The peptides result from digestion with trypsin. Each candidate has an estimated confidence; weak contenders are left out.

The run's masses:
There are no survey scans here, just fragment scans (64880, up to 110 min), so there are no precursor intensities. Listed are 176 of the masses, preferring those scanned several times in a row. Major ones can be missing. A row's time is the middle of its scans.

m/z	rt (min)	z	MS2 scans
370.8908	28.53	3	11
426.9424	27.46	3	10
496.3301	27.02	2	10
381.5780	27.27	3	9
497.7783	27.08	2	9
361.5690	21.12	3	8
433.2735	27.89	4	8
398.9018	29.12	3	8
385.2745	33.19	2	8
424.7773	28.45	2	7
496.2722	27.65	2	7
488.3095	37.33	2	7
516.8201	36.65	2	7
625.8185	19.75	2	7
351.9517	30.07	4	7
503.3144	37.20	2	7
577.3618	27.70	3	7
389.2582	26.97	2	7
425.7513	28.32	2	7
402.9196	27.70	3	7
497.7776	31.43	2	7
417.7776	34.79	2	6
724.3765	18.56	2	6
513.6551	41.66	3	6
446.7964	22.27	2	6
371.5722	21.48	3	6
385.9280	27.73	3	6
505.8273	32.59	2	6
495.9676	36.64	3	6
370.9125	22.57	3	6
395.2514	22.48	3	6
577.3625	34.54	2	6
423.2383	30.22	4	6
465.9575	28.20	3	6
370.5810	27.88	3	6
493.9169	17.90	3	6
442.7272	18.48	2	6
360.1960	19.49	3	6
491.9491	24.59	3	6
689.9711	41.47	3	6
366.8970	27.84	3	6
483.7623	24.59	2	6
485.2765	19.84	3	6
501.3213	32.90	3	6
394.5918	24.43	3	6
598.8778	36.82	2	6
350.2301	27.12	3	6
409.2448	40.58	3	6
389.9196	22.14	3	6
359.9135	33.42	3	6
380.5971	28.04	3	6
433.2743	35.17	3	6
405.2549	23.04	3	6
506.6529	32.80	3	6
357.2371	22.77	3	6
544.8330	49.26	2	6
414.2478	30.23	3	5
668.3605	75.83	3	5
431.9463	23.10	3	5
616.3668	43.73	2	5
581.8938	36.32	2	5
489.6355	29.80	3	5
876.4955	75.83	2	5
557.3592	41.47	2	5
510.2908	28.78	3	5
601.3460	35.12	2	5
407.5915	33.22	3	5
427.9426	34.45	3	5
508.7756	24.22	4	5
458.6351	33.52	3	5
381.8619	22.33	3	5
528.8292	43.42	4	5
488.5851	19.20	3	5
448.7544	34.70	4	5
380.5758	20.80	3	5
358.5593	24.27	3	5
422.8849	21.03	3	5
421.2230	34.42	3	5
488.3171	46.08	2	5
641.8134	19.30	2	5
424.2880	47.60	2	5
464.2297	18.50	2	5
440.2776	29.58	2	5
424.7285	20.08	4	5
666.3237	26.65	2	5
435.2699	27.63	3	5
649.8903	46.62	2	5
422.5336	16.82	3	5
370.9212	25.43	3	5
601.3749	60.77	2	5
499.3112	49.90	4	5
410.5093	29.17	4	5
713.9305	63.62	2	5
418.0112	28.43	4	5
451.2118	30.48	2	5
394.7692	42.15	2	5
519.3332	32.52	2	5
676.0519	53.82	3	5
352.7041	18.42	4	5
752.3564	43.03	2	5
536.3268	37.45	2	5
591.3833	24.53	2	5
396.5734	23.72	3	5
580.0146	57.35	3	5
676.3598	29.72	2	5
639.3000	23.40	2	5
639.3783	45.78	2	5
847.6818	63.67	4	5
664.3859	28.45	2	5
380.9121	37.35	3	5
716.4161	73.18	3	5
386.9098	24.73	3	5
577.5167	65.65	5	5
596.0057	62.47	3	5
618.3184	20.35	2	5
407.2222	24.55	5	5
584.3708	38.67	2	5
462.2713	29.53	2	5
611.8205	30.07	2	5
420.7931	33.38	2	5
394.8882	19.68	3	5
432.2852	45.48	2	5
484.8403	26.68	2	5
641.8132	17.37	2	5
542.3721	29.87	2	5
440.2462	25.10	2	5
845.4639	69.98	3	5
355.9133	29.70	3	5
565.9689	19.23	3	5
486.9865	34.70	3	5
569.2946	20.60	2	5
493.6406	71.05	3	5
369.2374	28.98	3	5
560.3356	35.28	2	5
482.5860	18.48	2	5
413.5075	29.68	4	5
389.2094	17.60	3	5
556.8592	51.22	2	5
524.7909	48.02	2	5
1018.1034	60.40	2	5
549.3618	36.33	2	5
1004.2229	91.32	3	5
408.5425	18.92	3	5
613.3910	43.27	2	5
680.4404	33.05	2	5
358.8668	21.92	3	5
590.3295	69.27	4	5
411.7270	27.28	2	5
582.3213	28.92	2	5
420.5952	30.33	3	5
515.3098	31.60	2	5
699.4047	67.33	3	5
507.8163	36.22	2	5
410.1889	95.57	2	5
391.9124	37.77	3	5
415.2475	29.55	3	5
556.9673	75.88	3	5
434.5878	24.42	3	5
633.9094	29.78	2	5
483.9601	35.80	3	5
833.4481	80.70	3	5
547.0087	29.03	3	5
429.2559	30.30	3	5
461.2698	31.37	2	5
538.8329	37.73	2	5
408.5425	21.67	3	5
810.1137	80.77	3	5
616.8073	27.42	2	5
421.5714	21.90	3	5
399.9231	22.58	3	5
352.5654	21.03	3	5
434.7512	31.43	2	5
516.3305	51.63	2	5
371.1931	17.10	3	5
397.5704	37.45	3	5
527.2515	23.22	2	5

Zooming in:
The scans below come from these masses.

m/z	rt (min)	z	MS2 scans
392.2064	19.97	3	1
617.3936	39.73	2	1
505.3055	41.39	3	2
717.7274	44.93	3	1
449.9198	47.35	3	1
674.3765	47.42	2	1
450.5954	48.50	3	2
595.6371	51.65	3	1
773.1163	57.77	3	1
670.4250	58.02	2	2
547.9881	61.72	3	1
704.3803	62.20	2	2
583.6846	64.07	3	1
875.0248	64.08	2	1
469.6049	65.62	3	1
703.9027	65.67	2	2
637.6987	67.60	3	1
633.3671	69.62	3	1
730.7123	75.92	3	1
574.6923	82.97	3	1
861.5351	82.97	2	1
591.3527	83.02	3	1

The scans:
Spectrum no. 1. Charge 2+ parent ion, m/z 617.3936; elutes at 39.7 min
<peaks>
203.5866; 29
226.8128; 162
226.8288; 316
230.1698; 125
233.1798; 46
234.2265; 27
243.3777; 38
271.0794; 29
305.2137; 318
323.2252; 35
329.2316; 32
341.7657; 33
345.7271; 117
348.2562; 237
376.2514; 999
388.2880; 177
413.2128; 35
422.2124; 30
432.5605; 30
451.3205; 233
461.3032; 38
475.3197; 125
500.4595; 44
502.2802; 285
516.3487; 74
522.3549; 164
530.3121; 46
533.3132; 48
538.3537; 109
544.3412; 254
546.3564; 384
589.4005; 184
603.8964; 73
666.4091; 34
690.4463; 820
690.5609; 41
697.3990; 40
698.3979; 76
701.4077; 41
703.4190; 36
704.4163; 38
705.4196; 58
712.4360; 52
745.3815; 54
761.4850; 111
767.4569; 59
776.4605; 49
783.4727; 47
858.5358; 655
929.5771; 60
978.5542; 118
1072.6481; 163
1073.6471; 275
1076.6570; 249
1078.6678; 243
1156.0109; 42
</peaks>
Hits: {"[TMTpro]-APAPAAK[TMTpro]": 0.55}
Fragment matches: b1 376.2514, y4 690.4463, y6 858.5358, cleaved tag 305.2137, b3 544.3412, a1 348.2562, y1 451.3205, y2 522.3549, y4++ 345.7271, y5 761.4850, a3 516.3487, b5 712.4360, b6 783.4727

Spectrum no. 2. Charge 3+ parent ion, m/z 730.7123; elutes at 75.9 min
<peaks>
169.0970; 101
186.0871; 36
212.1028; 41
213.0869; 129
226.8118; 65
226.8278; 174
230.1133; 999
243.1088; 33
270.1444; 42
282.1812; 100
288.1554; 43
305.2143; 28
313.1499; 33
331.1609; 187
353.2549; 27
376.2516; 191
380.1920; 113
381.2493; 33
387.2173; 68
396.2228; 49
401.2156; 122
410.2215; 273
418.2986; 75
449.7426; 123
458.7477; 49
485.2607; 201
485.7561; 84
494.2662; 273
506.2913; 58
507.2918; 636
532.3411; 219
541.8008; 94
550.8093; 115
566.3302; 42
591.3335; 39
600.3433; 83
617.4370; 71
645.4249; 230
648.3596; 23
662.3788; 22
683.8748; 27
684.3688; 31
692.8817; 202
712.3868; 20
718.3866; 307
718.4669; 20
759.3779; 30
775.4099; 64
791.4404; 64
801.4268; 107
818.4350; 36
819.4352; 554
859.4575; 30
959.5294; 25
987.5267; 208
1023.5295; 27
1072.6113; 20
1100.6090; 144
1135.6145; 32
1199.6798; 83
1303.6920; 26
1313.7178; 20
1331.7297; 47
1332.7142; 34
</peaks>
Hits: {"[TMTpro]-AMPNTPALVNAGMTSVTPN": 0.99}
Fragment matches: y2 230.1133, b2 507.2918, b5 819.4352, b4 718.3866, b7 987.5267, b1 376.2516, y3 331.1609, b8 1100.6090, y2-NH3 213.0869, b5-H2O 801.4268, int(PA) 169.0970, int(PAL) 282.1812, b9 1199.6798, a5 791.4404, int(TSV) 288.1554, int(TPA) 270.1444, int(PALVNA) 566.3302, y2-H2O 212.1028, int(NA) 186.0871, int(NAG) 243.1088, int(PALV) 381.2493, y3-H2O 313.1499, cleaved tag 305.2143, a7 959.5294, a8 1072.6113, b10 1313.7178

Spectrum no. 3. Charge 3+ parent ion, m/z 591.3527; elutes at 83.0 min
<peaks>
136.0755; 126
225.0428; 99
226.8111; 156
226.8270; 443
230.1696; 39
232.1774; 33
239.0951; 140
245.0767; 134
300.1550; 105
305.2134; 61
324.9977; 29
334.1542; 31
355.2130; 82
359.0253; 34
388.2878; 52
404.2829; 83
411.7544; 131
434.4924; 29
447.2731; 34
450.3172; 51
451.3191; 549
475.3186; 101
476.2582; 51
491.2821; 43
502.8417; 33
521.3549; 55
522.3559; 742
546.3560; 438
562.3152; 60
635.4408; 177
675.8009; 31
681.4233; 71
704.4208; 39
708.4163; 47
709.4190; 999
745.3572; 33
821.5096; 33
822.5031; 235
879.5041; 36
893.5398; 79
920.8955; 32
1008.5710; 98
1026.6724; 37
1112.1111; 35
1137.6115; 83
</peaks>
Hits: {"[TMTpro]-VAAYLADEIAK[TMTpro]": 0.99}
Fragment matches: b4 709.4190, y2 522.3559, y1 451.3191, b3 546.3560, b5 822.5031, y3 635.4408, int(DE) 245.0767, immonium Y 136.0755, int(LAD) 300.1550, b2 475.3186, b7 1008.5710, b8 1137.6115, b1 404.2829, b6 893.5398, a4 681.4233, cleaved tag 305.2134, y5 879.5041

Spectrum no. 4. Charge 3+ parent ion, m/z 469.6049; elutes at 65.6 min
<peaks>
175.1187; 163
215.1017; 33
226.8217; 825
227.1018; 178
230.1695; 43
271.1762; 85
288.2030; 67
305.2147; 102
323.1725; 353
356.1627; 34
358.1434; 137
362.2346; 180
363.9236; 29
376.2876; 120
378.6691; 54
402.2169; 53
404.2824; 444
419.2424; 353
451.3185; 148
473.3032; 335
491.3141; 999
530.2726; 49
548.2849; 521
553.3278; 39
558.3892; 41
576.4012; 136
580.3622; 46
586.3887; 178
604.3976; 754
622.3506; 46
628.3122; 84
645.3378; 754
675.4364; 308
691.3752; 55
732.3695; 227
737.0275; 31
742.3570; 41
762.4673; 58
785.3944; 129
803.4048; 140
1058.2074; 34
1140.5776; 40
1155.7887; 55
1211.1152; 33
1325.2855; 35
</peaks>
Hits: {"[TMTpro]-VSLASPEMIR": 0.99}
Fragment matches: b2 491.3141, b3 604.3976, y5 645.3378, y4 548.2849, b1 404.2824, y5++ 323.1725, y3 419.2424, b2-H2O 473.3032, b4 675.4364, y6 732.3695, int(PE) 227.1018, b3-H2O 586.3887, y1 175.1187, y7 803.4048, int(PEM) 358.1434, a3 576.4012, y7-H2O 785.3944, a1 376.2876, cleaved tag 305.2147, y2-NH3 271.1762, y5-NH3 628.3122, y2 288.2030, b5 762.4673, y3-NH3 402.2169, y4-H2O 530.2726

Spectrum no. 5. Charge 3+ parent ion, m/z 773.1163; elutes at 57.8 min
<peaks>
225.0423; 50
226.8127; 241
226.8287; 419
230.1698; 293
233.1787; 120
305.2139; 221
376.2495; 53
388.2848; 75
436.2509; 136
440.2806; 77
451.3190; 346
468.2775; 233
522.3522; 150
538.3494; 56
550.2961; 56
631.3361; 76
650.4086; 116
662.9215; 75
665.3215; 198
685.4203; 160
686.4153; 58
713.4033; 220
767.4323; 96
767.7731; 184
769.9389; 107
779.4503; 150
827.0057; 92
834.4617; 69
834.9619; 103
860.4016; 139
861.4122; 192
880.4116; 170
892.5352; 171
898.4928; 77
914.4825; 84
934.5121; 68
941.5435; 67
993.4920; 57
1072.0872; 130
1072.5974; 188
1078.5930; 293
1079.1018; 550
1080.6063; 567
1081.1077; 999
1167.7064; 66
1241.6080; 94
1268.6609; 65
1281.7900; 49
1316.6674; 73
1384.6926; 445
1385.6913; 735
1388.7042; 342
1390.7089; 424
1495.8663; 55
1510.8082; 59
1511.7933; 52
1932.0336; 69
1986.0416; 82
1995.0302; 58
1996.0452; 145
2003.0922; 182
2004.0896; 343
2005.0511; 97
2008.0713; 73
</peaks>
Hits: {"[TMTpro]-MNDSQLK[TMTpro]LEQAK[TMTpro]": 0.99}
Fragment matches: y1 451.3190, cleaved tag 305.2139, b7++ 713.4033, b3 665.3215, p-NH3+++ isotope 767.7731, y5 892.5352, b5 880.4116, y2 522.3522, y4 779.4503, b1 436.2509, y3 650.4086, b8++ 769.9389, b9++ isotope 834.9619, p-NH3+++ 767.4323, y9++ 827.0057, b10++ 898.4928, y6++ 662.9215, b9++ 834.4617, y11++ 941.5435, b6 993.4920, b2 550.2961

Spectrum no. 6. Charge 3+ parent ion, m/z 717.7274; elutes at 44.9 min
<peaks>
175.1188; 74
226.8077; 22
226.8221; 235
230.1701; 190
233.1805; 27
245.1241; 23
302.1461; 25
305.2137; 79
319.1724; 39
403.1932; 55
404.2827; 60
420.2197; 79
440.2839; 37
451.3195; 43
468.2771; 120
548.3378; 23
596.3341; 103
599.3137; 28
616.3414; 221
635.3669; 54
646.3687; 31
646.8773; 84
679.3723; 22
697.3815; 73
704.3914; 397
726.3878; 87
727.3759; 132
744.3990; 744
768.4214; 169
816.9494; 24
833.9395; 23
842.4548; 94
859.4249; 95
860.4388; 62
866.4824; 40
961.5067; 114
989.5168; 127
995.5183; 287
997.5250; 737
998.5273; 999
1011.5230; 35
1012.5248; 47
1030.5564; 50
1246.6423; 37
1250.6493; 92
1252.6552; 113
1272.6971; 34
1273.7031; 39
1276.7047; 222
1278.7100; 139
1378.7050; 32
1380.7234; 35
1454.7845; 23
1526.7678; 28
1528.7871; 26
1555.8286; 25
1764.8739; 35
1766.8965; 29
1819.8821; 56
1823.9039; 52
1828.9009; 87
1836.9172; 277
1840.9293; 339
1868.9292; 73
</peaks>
Hits: {"[TMTpro]-YQTYK[TMTpro]DQPVTGSR": 0.99}
Fragment matches: y7 744.3990, b6++ 704.3914, y6 616.3414, b7++ 768.4214, y7-NH3 727.3759, b1 468.2771, b2 596.3341, y8 859.4249, y12++ 842.4548, y7-H2O 726.3878, b5++ 646.8773, cleaved tag 305.2137, y4 420.2197, y1 175.1188, b3 697.3815, b4 860.4388, y4-NH3 403.1932, b9++ 866.4824, y3 319.1724, a1 440.2839, y9++ 646.3687, y6-NH3 599.3137, y11 1555.8286, y3-NH3 302.1461, b8++ 816.9494, y10 1454.7845, y12-NH3++ 833.9395, y2-NH3 245.1241, b3-H2O 679.3723

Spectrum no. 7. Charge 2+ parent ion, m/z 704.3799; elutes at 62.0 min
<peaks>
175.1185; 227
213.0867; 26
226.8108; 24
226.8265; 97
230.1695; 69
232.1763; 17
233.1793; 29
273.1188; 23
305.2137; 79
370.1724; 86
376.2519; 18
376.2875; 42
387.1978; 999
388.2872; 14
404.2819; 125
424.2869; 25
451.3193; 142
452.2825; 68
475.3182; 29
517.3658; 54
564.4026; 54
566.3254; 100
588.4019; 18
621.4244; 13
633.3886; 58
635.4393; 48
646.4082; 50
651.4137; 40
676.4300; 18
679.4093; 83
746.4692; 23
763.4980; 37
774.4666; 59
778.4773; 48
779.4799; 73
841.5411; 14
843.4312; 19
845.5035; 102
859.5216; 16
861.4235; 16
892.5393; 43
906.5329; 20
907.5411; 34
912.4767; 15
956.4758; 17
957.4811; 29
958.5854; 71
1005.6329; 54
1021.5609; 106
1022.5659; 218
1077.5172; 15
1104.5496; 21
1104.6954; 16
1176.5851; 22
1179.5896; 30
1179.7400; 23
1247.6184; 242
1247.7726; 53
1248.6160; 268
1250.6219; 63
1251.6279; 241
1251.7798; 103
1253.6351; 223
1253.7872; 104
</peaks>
Hits: {"[TMTpro]-FNLVQDPDR": 0.99}
Fragment matches: y3 387.1978, y1 175.1185, b6 1021.5609, b2 566.3254, y3-NH3 370.1724, b3 679.4093, cleaved tag 305.2137, b1 452.2825, b4 778.4773, a3 651.4137, a1 424.2869, y2-NH3 273.1188, b5 906.5329, y8 956.4758
Probably mixed in: [TMTpro]-VIEQAIK[TMTpro], charge 2, m/z 704.95; its peaks: y1 451.3193, b2 517.3658, y2 564.4026, y3 635.4393, b3 646.4082, y4 763.4980, b4 774.4666, b5 845.5035, y5 892.5393, b6 958.5854

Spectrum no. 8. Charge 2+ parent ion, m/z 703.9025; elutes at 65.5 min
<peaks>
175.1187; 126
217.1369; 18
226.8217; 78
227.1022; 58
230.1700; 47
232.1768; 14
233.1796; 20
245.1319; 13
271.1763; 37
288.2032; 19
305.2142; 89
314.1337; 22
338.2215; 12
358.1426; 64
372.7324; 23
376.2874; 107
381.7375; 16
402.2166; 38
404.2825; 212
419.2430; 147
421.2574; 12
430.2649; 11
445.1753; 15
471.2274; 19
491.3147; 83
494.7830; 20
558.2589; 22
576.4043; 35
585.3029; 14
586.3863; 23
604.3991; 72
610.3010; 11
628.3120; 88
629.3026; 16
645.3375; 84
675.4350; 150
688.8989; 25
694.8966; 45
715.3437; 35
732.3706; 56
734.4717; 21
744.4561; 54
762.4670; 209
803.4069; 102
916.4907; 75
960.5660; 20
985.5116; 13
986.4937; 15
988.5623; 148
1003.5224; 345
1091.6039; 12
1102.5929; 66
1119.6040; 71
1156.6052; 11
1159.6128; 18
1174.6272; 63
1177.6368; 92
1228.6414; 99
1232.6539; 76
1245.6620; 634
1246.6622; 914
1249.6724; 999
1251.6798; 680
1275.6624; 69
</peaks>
Same neutral mass as scan 4, at another charge and at about the same time. Recurring here: scan 4's b4, b5, y1, y2, y3, y5, y6 and y7.
Hits: {"[TMTpro]-VSLASPEMIR": 0.99}
Fragment matches: y9 1003.5224, b1 404.2825, b5 762.4670, b4 675.4350, b7 988.5623, y3 419.2430, y1 175.1187, a1 376.2874, y7 803.4069, cleaved tag 305.2142, y5-NH3 628.3120, y5 645.3375, b2 491.3147, y8 916.4907, b3 604.3991, b8 1119.6040, int(PEM) 358.1426, y6 732.3706, b5-H2O 744.4561, p-H2O++ 694.8966, y3-NH3 402.2166, y2-NH3 271.1763, a3 576.4043, y6-NH3 715.3437, b3-H2O 586.3863, int(SPE) 314.1337, a5 734.4717, a7 960.5660, int(PEMI) 471.2274, y2 288.2032, y9-NH3 986.4937, int(SPEM) 445.1753, y9-H2O 985.5116, a8 1091.6039

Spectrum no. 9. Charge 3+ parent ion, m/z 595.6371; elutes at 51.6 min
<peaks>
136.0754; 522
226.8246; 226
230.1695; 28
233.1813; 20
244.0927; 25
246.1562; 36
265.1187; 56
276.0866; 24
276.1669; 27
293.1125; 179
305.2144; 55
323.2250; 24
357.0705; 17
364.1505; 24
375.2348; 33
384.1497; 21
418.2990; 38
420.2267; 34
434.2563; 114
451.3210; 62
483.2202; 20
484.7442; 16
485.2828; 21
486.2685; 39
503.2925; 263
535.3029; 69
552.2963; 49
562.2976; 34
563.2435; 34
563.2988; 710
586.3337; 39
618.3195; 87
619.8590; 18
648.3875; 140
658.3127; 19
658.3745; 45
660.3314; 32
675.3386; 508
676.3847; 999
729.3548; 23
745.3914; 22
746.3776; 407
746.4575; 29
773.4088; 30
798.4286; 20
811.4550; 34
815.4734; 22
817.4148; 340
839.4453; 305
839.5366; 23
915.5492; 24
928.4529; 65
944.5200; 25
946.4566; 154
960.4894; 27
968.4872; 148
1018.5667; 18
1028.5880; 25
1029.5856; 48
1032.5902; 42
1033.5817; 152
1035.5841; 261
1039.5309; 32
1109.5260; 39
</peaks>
Hits: {"[TMTpro]-EEIYEAAGDQTVR": 0.99}
Fragment matches: b3 676.3847, b2 563.2988, immonium Y 136.0754, y6 675.3386, y7 746.3776, y8 817.4148, b4 839.4453, y4 503.2925, int(YE) 293.1125, y9 946.4566, b5 968.4872, a3 648.3875, b1 434.2563, y5 618.3195, a2 535.3029, y9-H2O 928.4529, int(YE-CO) 265.1187, cleaved tag 305.2144, b3-H2O 658.3745, y10 1109.5260, y4-NH3 486.2685, a4 811.4550, y3 375.2348, b6 1039.5309, int(DQ) 244.0927, int(YEA) 364.1505, y7-NH3 729.3548, y4-H2O 485.2828, y6-NH3 658.3127

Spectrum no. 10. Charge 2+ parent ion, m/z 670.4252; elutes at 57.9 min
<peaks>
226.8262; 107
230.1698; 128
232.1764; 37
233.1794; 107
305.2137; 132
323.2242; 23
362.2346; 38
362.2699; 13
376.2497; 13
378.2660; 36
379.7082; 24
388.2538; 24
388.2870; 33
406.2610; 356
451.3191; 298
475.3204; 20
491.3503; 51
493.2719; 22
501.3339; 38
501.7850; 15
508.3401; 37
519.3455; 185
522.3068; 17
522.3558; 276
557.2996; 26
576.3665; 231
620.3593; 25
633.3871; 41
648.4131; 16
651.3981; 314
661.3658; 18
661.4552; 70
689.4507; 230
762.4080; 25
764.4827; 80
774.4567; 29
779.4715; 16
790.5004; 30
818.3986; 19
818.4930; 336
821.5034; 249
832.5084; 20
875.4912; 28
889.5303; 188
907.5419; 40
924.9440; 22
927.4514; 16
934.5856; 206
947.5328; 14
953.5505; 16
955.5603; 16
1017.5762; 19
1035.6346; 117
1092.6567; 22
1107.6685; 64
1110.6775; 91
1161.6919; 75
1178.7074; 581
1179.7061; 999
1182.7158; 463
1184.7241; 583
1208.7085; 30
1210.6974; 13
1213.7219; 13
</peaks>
Hits: {"[TMTpro]-TLGIEAK[TMTpro]": 0.99}
Fragment matches: b1 406.2610, b5 818.4930, y3 651.3981, y1 451.3191, y2 522.3558, y5 821.5034, b3 576.3665, b4 689.4507, y6 934.5856, b6 889.5303, b2 519.3455, cleaved tag 305.2137, y4 764.4827, a4 661.4552, a2 491.3503, y3-H2O 633.3871, b2-H2O 501.3339, a1 378.2660, a5 790.5004

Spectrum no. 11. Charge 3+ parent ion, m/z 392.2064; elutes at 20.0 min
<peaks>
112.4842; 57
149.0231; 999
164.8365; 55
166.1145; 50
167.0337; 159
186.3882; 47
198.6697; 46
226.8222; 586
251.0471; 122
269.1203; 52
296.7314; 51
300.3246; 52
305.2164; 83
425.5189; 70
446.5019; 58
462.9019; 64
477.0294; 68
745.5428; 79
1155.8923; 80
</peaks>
Hits: none found

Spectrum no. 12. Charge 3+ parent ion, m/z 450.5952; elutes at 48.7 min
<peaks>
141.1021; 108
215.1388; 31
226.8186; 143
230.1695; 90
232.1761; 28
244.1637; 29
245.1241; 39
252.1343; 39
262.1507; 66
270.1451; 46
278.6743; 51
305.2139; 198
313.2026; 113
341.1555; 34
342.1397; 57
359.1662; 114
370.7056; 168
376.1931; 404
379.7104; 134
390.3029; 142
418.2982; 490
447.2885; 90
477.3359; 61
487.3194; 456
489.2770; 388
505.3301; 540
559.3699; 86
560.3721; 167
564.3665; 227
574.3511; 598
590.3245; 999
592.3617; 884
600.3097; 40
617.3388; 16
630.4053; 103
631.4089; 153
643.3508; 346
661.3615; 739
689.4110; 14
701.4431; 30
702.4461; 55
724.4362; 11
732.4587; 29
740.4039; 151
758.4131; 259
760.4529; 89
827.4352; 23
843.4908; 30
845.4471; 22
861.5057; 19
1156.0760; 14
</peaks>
Hits: {"[TMTpro]-LSSPATLNSR": 0.99}
Fragment matches: y5 590.3245, b3 592.3617, y6 661.3615, b3-H2O 574.3511, b2 505.3301, b1 418.2982, b2-H2O 487.3194, y3 376.1931, y4 489.2770, y6-H2O 643.3508, y7 758.4131, a3 564.3665, cleaved tag 305.2139, y7-H2O++ 370.7056, y7-H2O 740.4039, a1 390.3029, y7++ 379.7104, y3-NH3 359.1662, b5 760.4529, y2 262.1507, a2 477.3359, int(PAT) 270.1451, int(PAT-H2O) 252.1343, y2-NH3 245.1241, int(TL) 215.1388, b6-H2O 843.4908, a5 732.4587, y8-H2O 827.4352, y8 845.4471, b6 861.5057, b4 689.4110

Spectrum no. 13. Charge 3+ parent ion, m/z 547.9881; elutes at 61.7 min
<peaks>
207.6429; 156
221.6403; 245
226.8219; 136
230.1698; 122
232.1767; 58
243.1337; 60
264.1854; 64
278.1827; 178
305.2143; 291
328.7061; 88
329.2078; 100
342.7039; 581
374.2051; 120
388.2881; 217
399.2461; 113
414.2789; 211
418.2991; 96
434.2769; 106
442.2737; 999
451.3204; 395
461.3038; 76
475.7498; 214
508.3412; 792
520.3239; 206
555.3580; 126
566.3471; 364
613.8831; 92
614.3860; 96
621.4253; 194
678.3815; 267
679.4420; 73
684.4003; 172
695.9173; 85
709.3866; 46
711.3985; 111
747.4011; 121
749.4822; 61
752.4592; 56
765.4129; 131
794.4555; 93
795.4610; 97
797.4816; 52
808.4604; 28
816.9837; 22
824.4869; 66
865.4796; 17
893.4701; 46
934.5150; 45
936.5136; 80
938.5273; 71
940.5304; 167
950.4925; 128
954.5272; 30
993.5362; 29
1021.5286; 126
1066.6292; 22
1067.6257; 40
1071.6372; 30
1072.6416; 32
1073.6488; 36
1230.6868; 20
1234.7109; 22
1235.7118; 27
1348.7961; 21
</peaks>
Hits: {"[TMTpro]-LEMSQGAIGK[TMTpro]": 0.99}
Fragment matches: y2 508.3412, y1 451.3204, cleaved tag 305.2143, b3 678.3815, y3 621.4253, b4 765.4129, b6 950.4925, b7 1021.5286, b4-H2O 747.4011, b1 418.2991, y5 749.4822, b5 893.4701, a7 993.5362, a5 865.4796

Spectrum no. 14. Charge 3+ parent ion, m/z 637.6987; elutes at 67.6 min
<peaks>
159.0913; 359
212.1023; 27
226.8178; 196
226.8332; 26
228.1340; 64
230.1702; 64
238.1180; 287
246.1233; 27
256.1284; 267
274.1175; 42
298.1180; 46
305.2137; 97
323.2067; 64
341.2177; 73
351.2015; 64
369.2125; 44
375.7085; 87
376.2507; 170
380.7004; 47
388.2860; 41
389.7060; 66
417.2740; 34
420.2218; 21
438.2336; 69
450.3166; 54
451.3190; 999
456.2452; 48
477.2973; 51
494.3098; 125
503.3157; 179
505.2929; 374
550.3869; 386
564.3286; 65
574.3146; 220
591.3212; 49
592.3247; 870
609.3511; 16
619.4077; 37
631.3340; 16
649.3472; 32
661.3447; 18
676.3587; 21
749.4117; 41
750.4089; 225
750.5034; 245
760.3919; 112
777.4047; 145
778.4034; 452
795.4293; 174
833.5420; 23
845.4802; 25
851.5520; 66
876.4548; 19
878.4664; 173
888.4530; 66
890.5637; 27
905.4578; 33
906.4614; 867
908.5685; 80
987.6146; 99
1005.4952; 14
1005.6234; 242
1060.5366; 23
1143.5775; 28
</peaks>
Hits: {"[TMTpro]-AESWQPGTLSVK[TMTpro]": 0.99}
Fragment matches: y1 451.3190, b3 592.3247, b5 906.4614, b4 778.4034, y2 550.3869, b2 505.2929, immonium W 159.0913, int(PGT-H2O) 238.1180, int(PGT) 256.1284, y4 750.5034, y7 1005.6234, a4 750.4089, b3-H2O 574.3146, y7++ 503.3157, a5 878.4664, b1 376.2507, y7-H2O++ 494.3098, b4-H2O 760.3919, y7-H2O 987.6146, cleaved tag 305.2137, y6 908.5685, y5 851.5520, b5-H2O 888.4530, a3 564.3286, a2 477.2973, int(PGTLS) 456.2452, int(PGTL) 369.2125, int(SW) 274.1175, y3-H2O 619.4077, y5-H2O++ 417.2740, b8-H2O 1143.5775, int(SW-CO) 246.1233, y6-H2O 890.5637, y5-H2O 833.5420, b7 1060.5366

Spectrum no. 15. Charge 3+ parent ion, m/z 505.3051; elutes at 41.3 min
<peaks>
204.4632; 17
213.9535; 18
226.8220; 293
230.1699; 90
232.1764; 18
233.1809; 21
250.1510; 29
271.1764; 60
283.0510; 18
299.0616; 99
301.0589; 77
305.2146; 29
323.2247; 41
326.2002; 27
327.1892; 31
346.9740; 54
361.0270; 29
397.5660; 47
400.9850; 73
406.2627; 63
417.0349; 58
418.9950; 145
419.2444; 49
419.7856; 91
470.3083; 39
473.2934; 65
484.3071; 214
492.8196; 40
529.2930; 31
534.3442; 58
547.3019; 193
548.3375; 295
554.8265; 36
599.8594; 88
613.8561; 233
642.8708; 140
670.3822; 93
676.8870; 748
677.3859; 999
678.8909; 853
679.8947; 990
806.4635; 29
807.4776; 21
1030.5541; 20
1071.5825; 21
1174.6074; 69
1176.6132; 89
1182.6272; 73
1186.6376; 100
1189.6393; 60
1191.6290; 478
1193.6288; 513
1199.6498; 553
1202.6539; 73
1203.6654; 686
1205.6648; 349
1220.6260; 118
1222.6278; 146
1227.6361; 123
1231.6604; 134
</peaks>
Hits: {"[TMTpro]-TK[TMTpro]EQMIR": 0.90}
Fragment matches: b4++ 548.3375, b5++ 613.8561, b3++ 484.3071, y4 547.3019, b2++ 419.7856, b1 406.2627, y2-NH3 271.1764, y3 419.2444, y6++ 554.8265, y4-H2O 529.2930, cleaved tag 305.2146

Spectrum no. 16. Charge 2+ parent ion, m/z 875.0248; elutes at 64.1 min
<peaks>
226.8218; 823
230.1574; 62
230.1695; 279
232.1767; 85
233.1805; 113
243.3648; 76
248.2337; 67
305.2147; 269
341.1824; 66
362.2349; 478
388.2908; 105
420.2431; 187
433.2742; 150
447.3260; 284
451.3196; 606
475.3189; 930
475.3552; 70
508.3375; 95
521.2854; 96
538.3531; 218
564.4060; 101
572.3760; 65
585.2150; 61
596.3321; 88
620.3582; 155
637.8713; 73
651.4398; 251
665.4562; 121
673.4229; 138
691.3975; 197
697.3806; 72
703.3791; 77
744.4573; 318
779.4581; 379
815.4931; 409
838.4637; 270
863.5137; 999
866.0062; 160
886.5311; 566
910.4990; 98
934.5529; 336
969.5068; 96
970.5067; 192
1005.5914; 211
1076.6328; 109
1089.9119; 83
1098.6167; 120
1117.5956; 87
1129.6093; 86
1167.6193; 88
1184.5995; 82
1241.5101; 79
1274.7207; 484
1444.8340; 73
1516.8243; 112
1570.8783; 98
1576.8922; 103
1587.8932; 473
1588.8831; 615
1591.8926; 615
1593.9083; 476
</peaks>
Hits: {"[TMTpro]-GLPTAAAPDLSK[TMTpro]": 0.99}
Fragment matches: y5 863.5137, b2 475.3189, y1 451.3196, b7 886.5311, y10 1274.7207, b1 362.2349, b6 815.4931, y6 934.5529, b5 744.4573, a2 447.3260, cleaved tag 305.2147, y3 651.4398, y2 538.3531, y7 1005.5914, p-H2O++ 866.0062, b4 673.4229, b9 1098.6167, y8 1076.6328, y10++ 637.8713, int(PTAA) 341.1824, b3 572.3760
Probably mixed in: [TMTpro]-DTVAFMPSSGK[TMTpro], charge 2, m/z 874.48; its peaks: y2 508.3375, b2 521.2854, b3 620.3582, b4 691.3975, y5 779.4581, b5 838.4637, y6 910.4990, b6 969.5068

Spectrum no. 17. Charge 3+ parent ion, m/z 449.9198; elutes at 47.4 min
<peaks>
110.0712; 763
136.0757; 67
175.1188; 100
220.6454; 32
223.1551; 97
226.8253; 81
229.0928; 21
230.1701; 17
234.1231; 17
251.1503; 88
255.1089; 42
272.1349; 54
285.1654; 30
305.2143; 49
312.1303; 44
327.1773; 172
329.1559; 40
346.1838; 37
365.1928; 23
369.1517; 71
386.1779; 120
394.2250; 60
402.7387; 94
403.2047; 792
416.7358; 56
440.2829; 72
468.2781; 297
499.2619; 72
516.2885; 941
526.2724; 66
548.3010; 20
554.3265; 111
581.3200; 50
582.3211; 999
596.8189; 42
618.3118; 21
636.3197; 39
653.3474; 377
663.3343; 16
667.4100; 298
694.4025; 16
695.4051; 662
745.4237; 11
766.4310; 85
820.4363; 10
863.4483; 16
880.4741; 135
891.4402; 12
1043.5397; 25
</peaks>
Hits: {"[TMTpro]-YNLHLGGNR": 0.99}
Fragment matches: b2 582.3211, y5 516.2885, y4 403.2047, immonium H 110.0712, b3 695.4051, y6 653.3474, a3 667.4100, b1 468.2781, y6++ 327.1773, y8 880.4741, y4-NH3 386.1779, a2 554.3265, y1 175.1188, int(LH-CO) 223.1551, int(LH) 251.1503, y7 766.4310, y5-NH3 499.2619, a1 440.2829, immonium Y 136.0757, b4++ 416.7358, y2-NH3 272.1349, cleaved tag 305.2143, y3-NH3 329.1559, y6-NH3 636.3197, y3 346.1838, int(NLH) 365.1928, int(GGN) 229.0928, y8-NH3 863.4483

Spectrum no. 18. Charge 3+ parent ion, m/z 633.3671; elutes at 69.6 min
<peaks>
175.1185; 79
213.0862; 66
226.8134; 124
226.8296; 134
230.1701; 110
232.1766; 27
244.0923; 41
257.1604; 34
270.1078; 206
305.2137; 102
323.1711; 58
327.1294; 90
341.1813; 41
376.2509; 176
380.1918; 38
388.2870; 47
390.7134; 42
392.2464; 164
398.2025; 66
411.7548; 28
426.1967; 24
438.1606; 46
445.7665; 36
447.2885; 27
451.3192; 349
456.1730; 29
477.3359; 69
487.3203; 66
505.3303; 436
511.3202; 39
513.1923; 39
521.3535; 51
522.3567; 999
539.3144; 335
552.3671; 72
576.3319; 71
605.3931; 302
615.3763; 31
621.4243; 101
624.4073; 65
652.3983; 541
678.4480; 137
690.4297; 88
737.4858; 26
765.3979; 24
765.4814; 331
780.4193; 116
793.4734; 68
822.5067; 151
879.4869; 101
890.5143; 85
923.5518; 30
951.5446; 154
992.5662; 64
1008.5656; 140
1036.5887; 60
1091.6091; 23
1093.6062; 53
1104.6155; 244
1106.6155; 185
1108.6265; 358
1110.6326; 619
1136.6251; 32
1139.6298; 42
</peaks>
Hits: {"[TMTpro]-AYILGEGPDGVAK[TMTpro]": 0.99}
Fragment matches: y2 522.3567, b3 652.3983, y2-NH3 505.3303, y1 451.3192, b2 539.3144, b4 765.4814, int(GPD) 270.1078, b1 376.2509, b6 951.5446, b5 822.5067, b7 1008.5656, y4 678.4480, cleaved tag 305.2137, y3 621.4243, int(GPDG) 327.1294, y5 793.4734, int(PD) 213.0862, a3 624.4073, int(GEG) 244.0923, a2 511.3202, y6++ 445.7665, a6 923.5518, a4 737.4858

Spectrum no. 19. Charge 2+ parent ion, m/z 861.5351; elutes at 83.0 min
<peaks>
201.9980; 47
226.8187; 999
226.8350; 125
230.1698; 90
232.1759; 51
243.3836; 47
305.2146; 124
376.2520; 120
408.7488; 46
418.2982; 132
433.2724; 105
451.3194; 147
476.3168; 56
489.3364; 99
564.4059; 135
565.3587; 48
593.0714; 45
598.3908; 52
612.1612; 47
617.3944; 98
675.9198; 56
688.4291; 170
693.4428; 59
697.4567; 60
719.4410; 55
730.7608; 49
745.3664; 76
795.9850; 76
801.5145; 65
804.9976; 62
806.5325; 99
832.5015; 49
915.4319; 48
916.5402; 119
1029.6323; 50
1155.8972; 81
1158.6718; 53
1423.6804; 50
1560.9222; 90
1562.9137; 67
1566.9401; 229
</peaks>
Hits: {"[TMTpro]-AIQAIDIEK[TMTpro]L": 0.99}
Fragment matches: b4 688.4291, y2 564.4059, cleaved tag 305.2146, b1 376.2520, b6 916.5402, b2 489.3364, y4 806.5325, b3 617.3944, b9++ 795.9850, b5 801.5145, y3 693.4428, b8 1158.6718, b7 1029.6323

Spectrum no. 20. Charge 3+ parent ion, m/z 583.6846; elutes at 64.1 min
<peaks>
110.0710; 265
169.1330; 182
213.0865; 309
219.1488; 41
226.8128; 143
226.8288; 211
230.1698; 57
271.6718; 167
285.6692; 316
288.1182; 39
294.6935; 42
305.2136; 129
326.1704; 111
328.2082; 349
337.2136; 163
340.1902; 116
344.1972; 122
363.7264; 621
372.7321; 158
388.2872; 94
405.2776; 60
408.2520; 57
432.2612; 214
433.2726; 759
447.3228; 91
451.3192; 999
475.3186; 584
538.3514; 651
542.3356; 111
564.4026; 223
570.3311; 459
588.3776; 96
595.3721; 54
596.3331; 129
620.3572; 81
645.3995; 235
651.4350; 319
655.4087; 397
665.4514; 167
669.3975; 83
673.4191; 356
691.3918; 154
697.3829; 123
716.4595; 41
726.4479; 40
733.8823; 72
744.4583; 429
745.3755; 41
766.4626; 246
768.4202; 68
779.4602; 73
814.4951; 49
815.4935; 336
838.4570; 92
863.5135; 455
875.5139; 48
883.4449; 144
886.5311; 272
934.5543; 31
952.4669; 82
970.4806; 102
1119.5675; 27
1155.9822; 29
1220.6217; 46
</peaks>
The same neutral mass as scan 16, at another charge and at about the same time. Shared peaks include that scan's b5, b6, b7, y1, y2, y3, y5 and y6.
Hits: {"[TMTpro]-GLPTAAAPDLSK[TMTpro]": 0.99}
Fragment matches: y1 451.3192, y2 538.3514, b2 475.3186, y5 863.5135, b5 744.4583, b4-H2O 655.4087, b4 673.4191, b6 815.4935, y3 651.4350, int(PD) 213.0865, b7 886.5311, y4 766.4626, y5++ 432.2612, cleaved tag 305.2136, int(PDL) 326.1704, a2 447.3228, a5 716.4595, b5-H2O 726.4479, y6 934.5543
Probably mixed in: [TMTpro]-QYTADSLTLK[TMTpro], charge 3, m/z 583.34; its peaks: y2 564.4026, b2 596.3331, y3 665.4514, b3 697.3829, b4 768.4202, b5 883.4449, b6 970.4806

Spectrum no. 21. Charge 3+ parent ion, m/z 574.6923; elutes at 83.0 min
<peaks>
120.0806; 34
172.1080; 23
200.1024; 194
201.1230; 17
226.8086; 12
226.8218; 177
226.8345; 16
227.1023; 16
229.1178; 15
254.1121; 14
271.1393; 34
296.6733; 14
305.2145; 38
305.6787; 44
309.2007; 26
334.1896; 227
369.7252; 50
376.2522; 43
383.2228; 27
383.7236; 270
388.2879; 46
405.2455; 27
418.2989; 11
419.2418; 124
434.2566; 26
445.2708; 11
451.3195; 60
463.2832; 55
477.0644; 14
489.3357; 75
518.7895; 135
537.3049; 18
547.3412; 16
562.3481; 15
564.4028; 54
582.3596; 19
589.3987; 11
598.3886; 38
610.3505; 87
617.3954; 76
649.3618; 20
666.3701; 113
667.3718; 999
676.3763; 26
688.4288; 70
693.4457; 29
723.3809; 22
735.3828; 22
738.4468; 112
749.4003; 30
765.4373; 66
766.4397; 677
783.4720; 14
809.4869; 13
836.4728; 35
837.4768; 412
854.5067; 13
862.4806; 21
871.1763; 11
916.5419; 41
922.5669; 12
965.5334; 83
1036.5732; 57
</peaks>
Same neutral mass as scan 19, at another charge and at about the same time. Recurring here: scan 19's b1, b2, b3, b4, b6, y2 and y3.
Hits: {"[TMTpro]-AIQAIDIEK[TMTpro]L": 0.90}
Fragment matches: b3 617.3954, b2 489.3357, b4 688.4288, y2 564.4028, b1 376.2522, b6 916.5419, cleaved tag 305.2145, y3 693.4457, a3 589.3987

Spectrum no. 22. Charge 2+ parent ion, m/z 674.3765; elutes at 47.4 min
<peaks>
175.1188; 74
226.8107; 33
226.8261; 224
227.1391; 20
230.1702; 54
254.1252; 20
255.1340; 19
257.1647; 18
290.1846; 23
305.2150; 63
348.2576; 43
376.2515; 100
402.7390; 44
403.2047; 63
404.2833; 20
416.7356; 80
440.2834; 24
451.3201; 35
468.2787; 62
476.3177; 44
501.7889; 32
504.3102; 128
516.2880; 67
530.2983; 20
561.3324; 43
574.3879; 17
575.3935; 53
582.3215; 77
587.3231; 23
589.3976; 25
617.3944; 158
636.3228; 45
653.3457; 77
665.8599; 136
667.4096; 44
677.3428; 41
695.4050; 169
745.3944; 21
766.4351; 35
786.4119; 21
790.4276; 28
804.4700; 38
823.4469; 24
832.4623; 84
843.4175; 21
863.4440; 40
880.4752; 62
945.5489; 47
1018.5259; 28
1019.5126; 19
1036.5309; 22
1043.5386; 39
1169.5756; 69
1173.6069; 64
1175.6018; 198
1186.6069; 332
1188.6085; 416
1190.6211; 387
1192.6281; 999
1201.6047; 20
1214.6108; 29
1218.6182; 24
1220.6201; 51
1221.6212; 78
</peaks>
The same neutral mass as scan 17, at another charge and at about the same time. The peaks in common include scan 17's b3, b4++, y1, y4, y5, y6, y7 and y8.
Hits: {"[TMTpro]-YNLHLGGNR": 0.99}
Fragment matches: b3 695.4050, p-NH3++ 665.8599, b4 832.4623, b4++ 416.7356, b2 582.3215, y6 653.3457, y1 175.1188, y5 516.2880, y4 403.2047, cleaved tag 305.2150, y8 880.4752, b1 468.2787, b5 945.5489, y6-NH3 636.3228, a3 667.4096, y8-NH3 863.4440, a4 804.4700, y7 766.4351, b6++ 501.7889, a1 440.2834, b8++ 587.3231, b7++ 530.2983

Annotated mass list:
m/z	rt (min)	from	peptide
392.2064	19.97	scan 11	unknown
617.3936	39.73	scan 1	[TMTpro]-APAPAAK[TMTpro] (uncertain)
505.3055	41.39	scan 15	[TMTpro]-TK[TMTpro]EQMIR
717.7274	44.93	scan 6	[TMTpro]-YQTYK[TMTpro]DQPVTGSR
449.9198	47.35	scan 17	[TMTpro]-YNLHLGGNR
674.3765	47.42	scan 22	[TMTpro]-YNLHLGGNR
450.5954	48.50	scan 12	[TMTpro]-LSSPATLNSR
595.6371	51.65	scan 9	[TMTpro]-EEIYEAAGDQTVR
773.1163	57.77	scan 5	[TMTpro]-MNDSQLK[TMTpro]LEQAK[TMTpro]
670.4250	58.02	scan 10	[TMTpro]-TLGIEAK[TMTpro]
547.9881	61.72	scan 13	[TMTpro]-LEMSQGAIGK[TMTpro]
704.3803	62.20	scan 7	[TMTpro]-FNLVQDPDR
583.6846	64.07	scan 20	[TMTpro]-GLPTAAAPDLSK[TMTpro]
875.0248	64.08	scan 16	[TMTpro]-GLPTAAAPDLSK[TMTpro]
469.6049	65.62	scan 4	[TMTpro]-VSLASPEMIR
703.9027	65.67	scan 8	[TMTpro]-VSLASPEMIR
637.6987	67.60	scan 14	[TMTpro]-AESWQPGTLSVK[TMTpro]
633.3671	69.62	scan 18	[TMTpro]-AYILGEGPDGVAK[TMTpro]
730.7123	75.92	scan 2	[TMTpro]-AMPNTPALVNAGMTSVTPN
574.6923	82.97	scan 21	[TMTpro]-AIQAIDIEK[TMTpro]L
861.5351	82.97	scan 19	[TMTpro]-AIQAIDIEK[TMTpro]L
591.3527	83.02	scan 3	[TMTpro]-VAAYLADEIAK[TMTpro]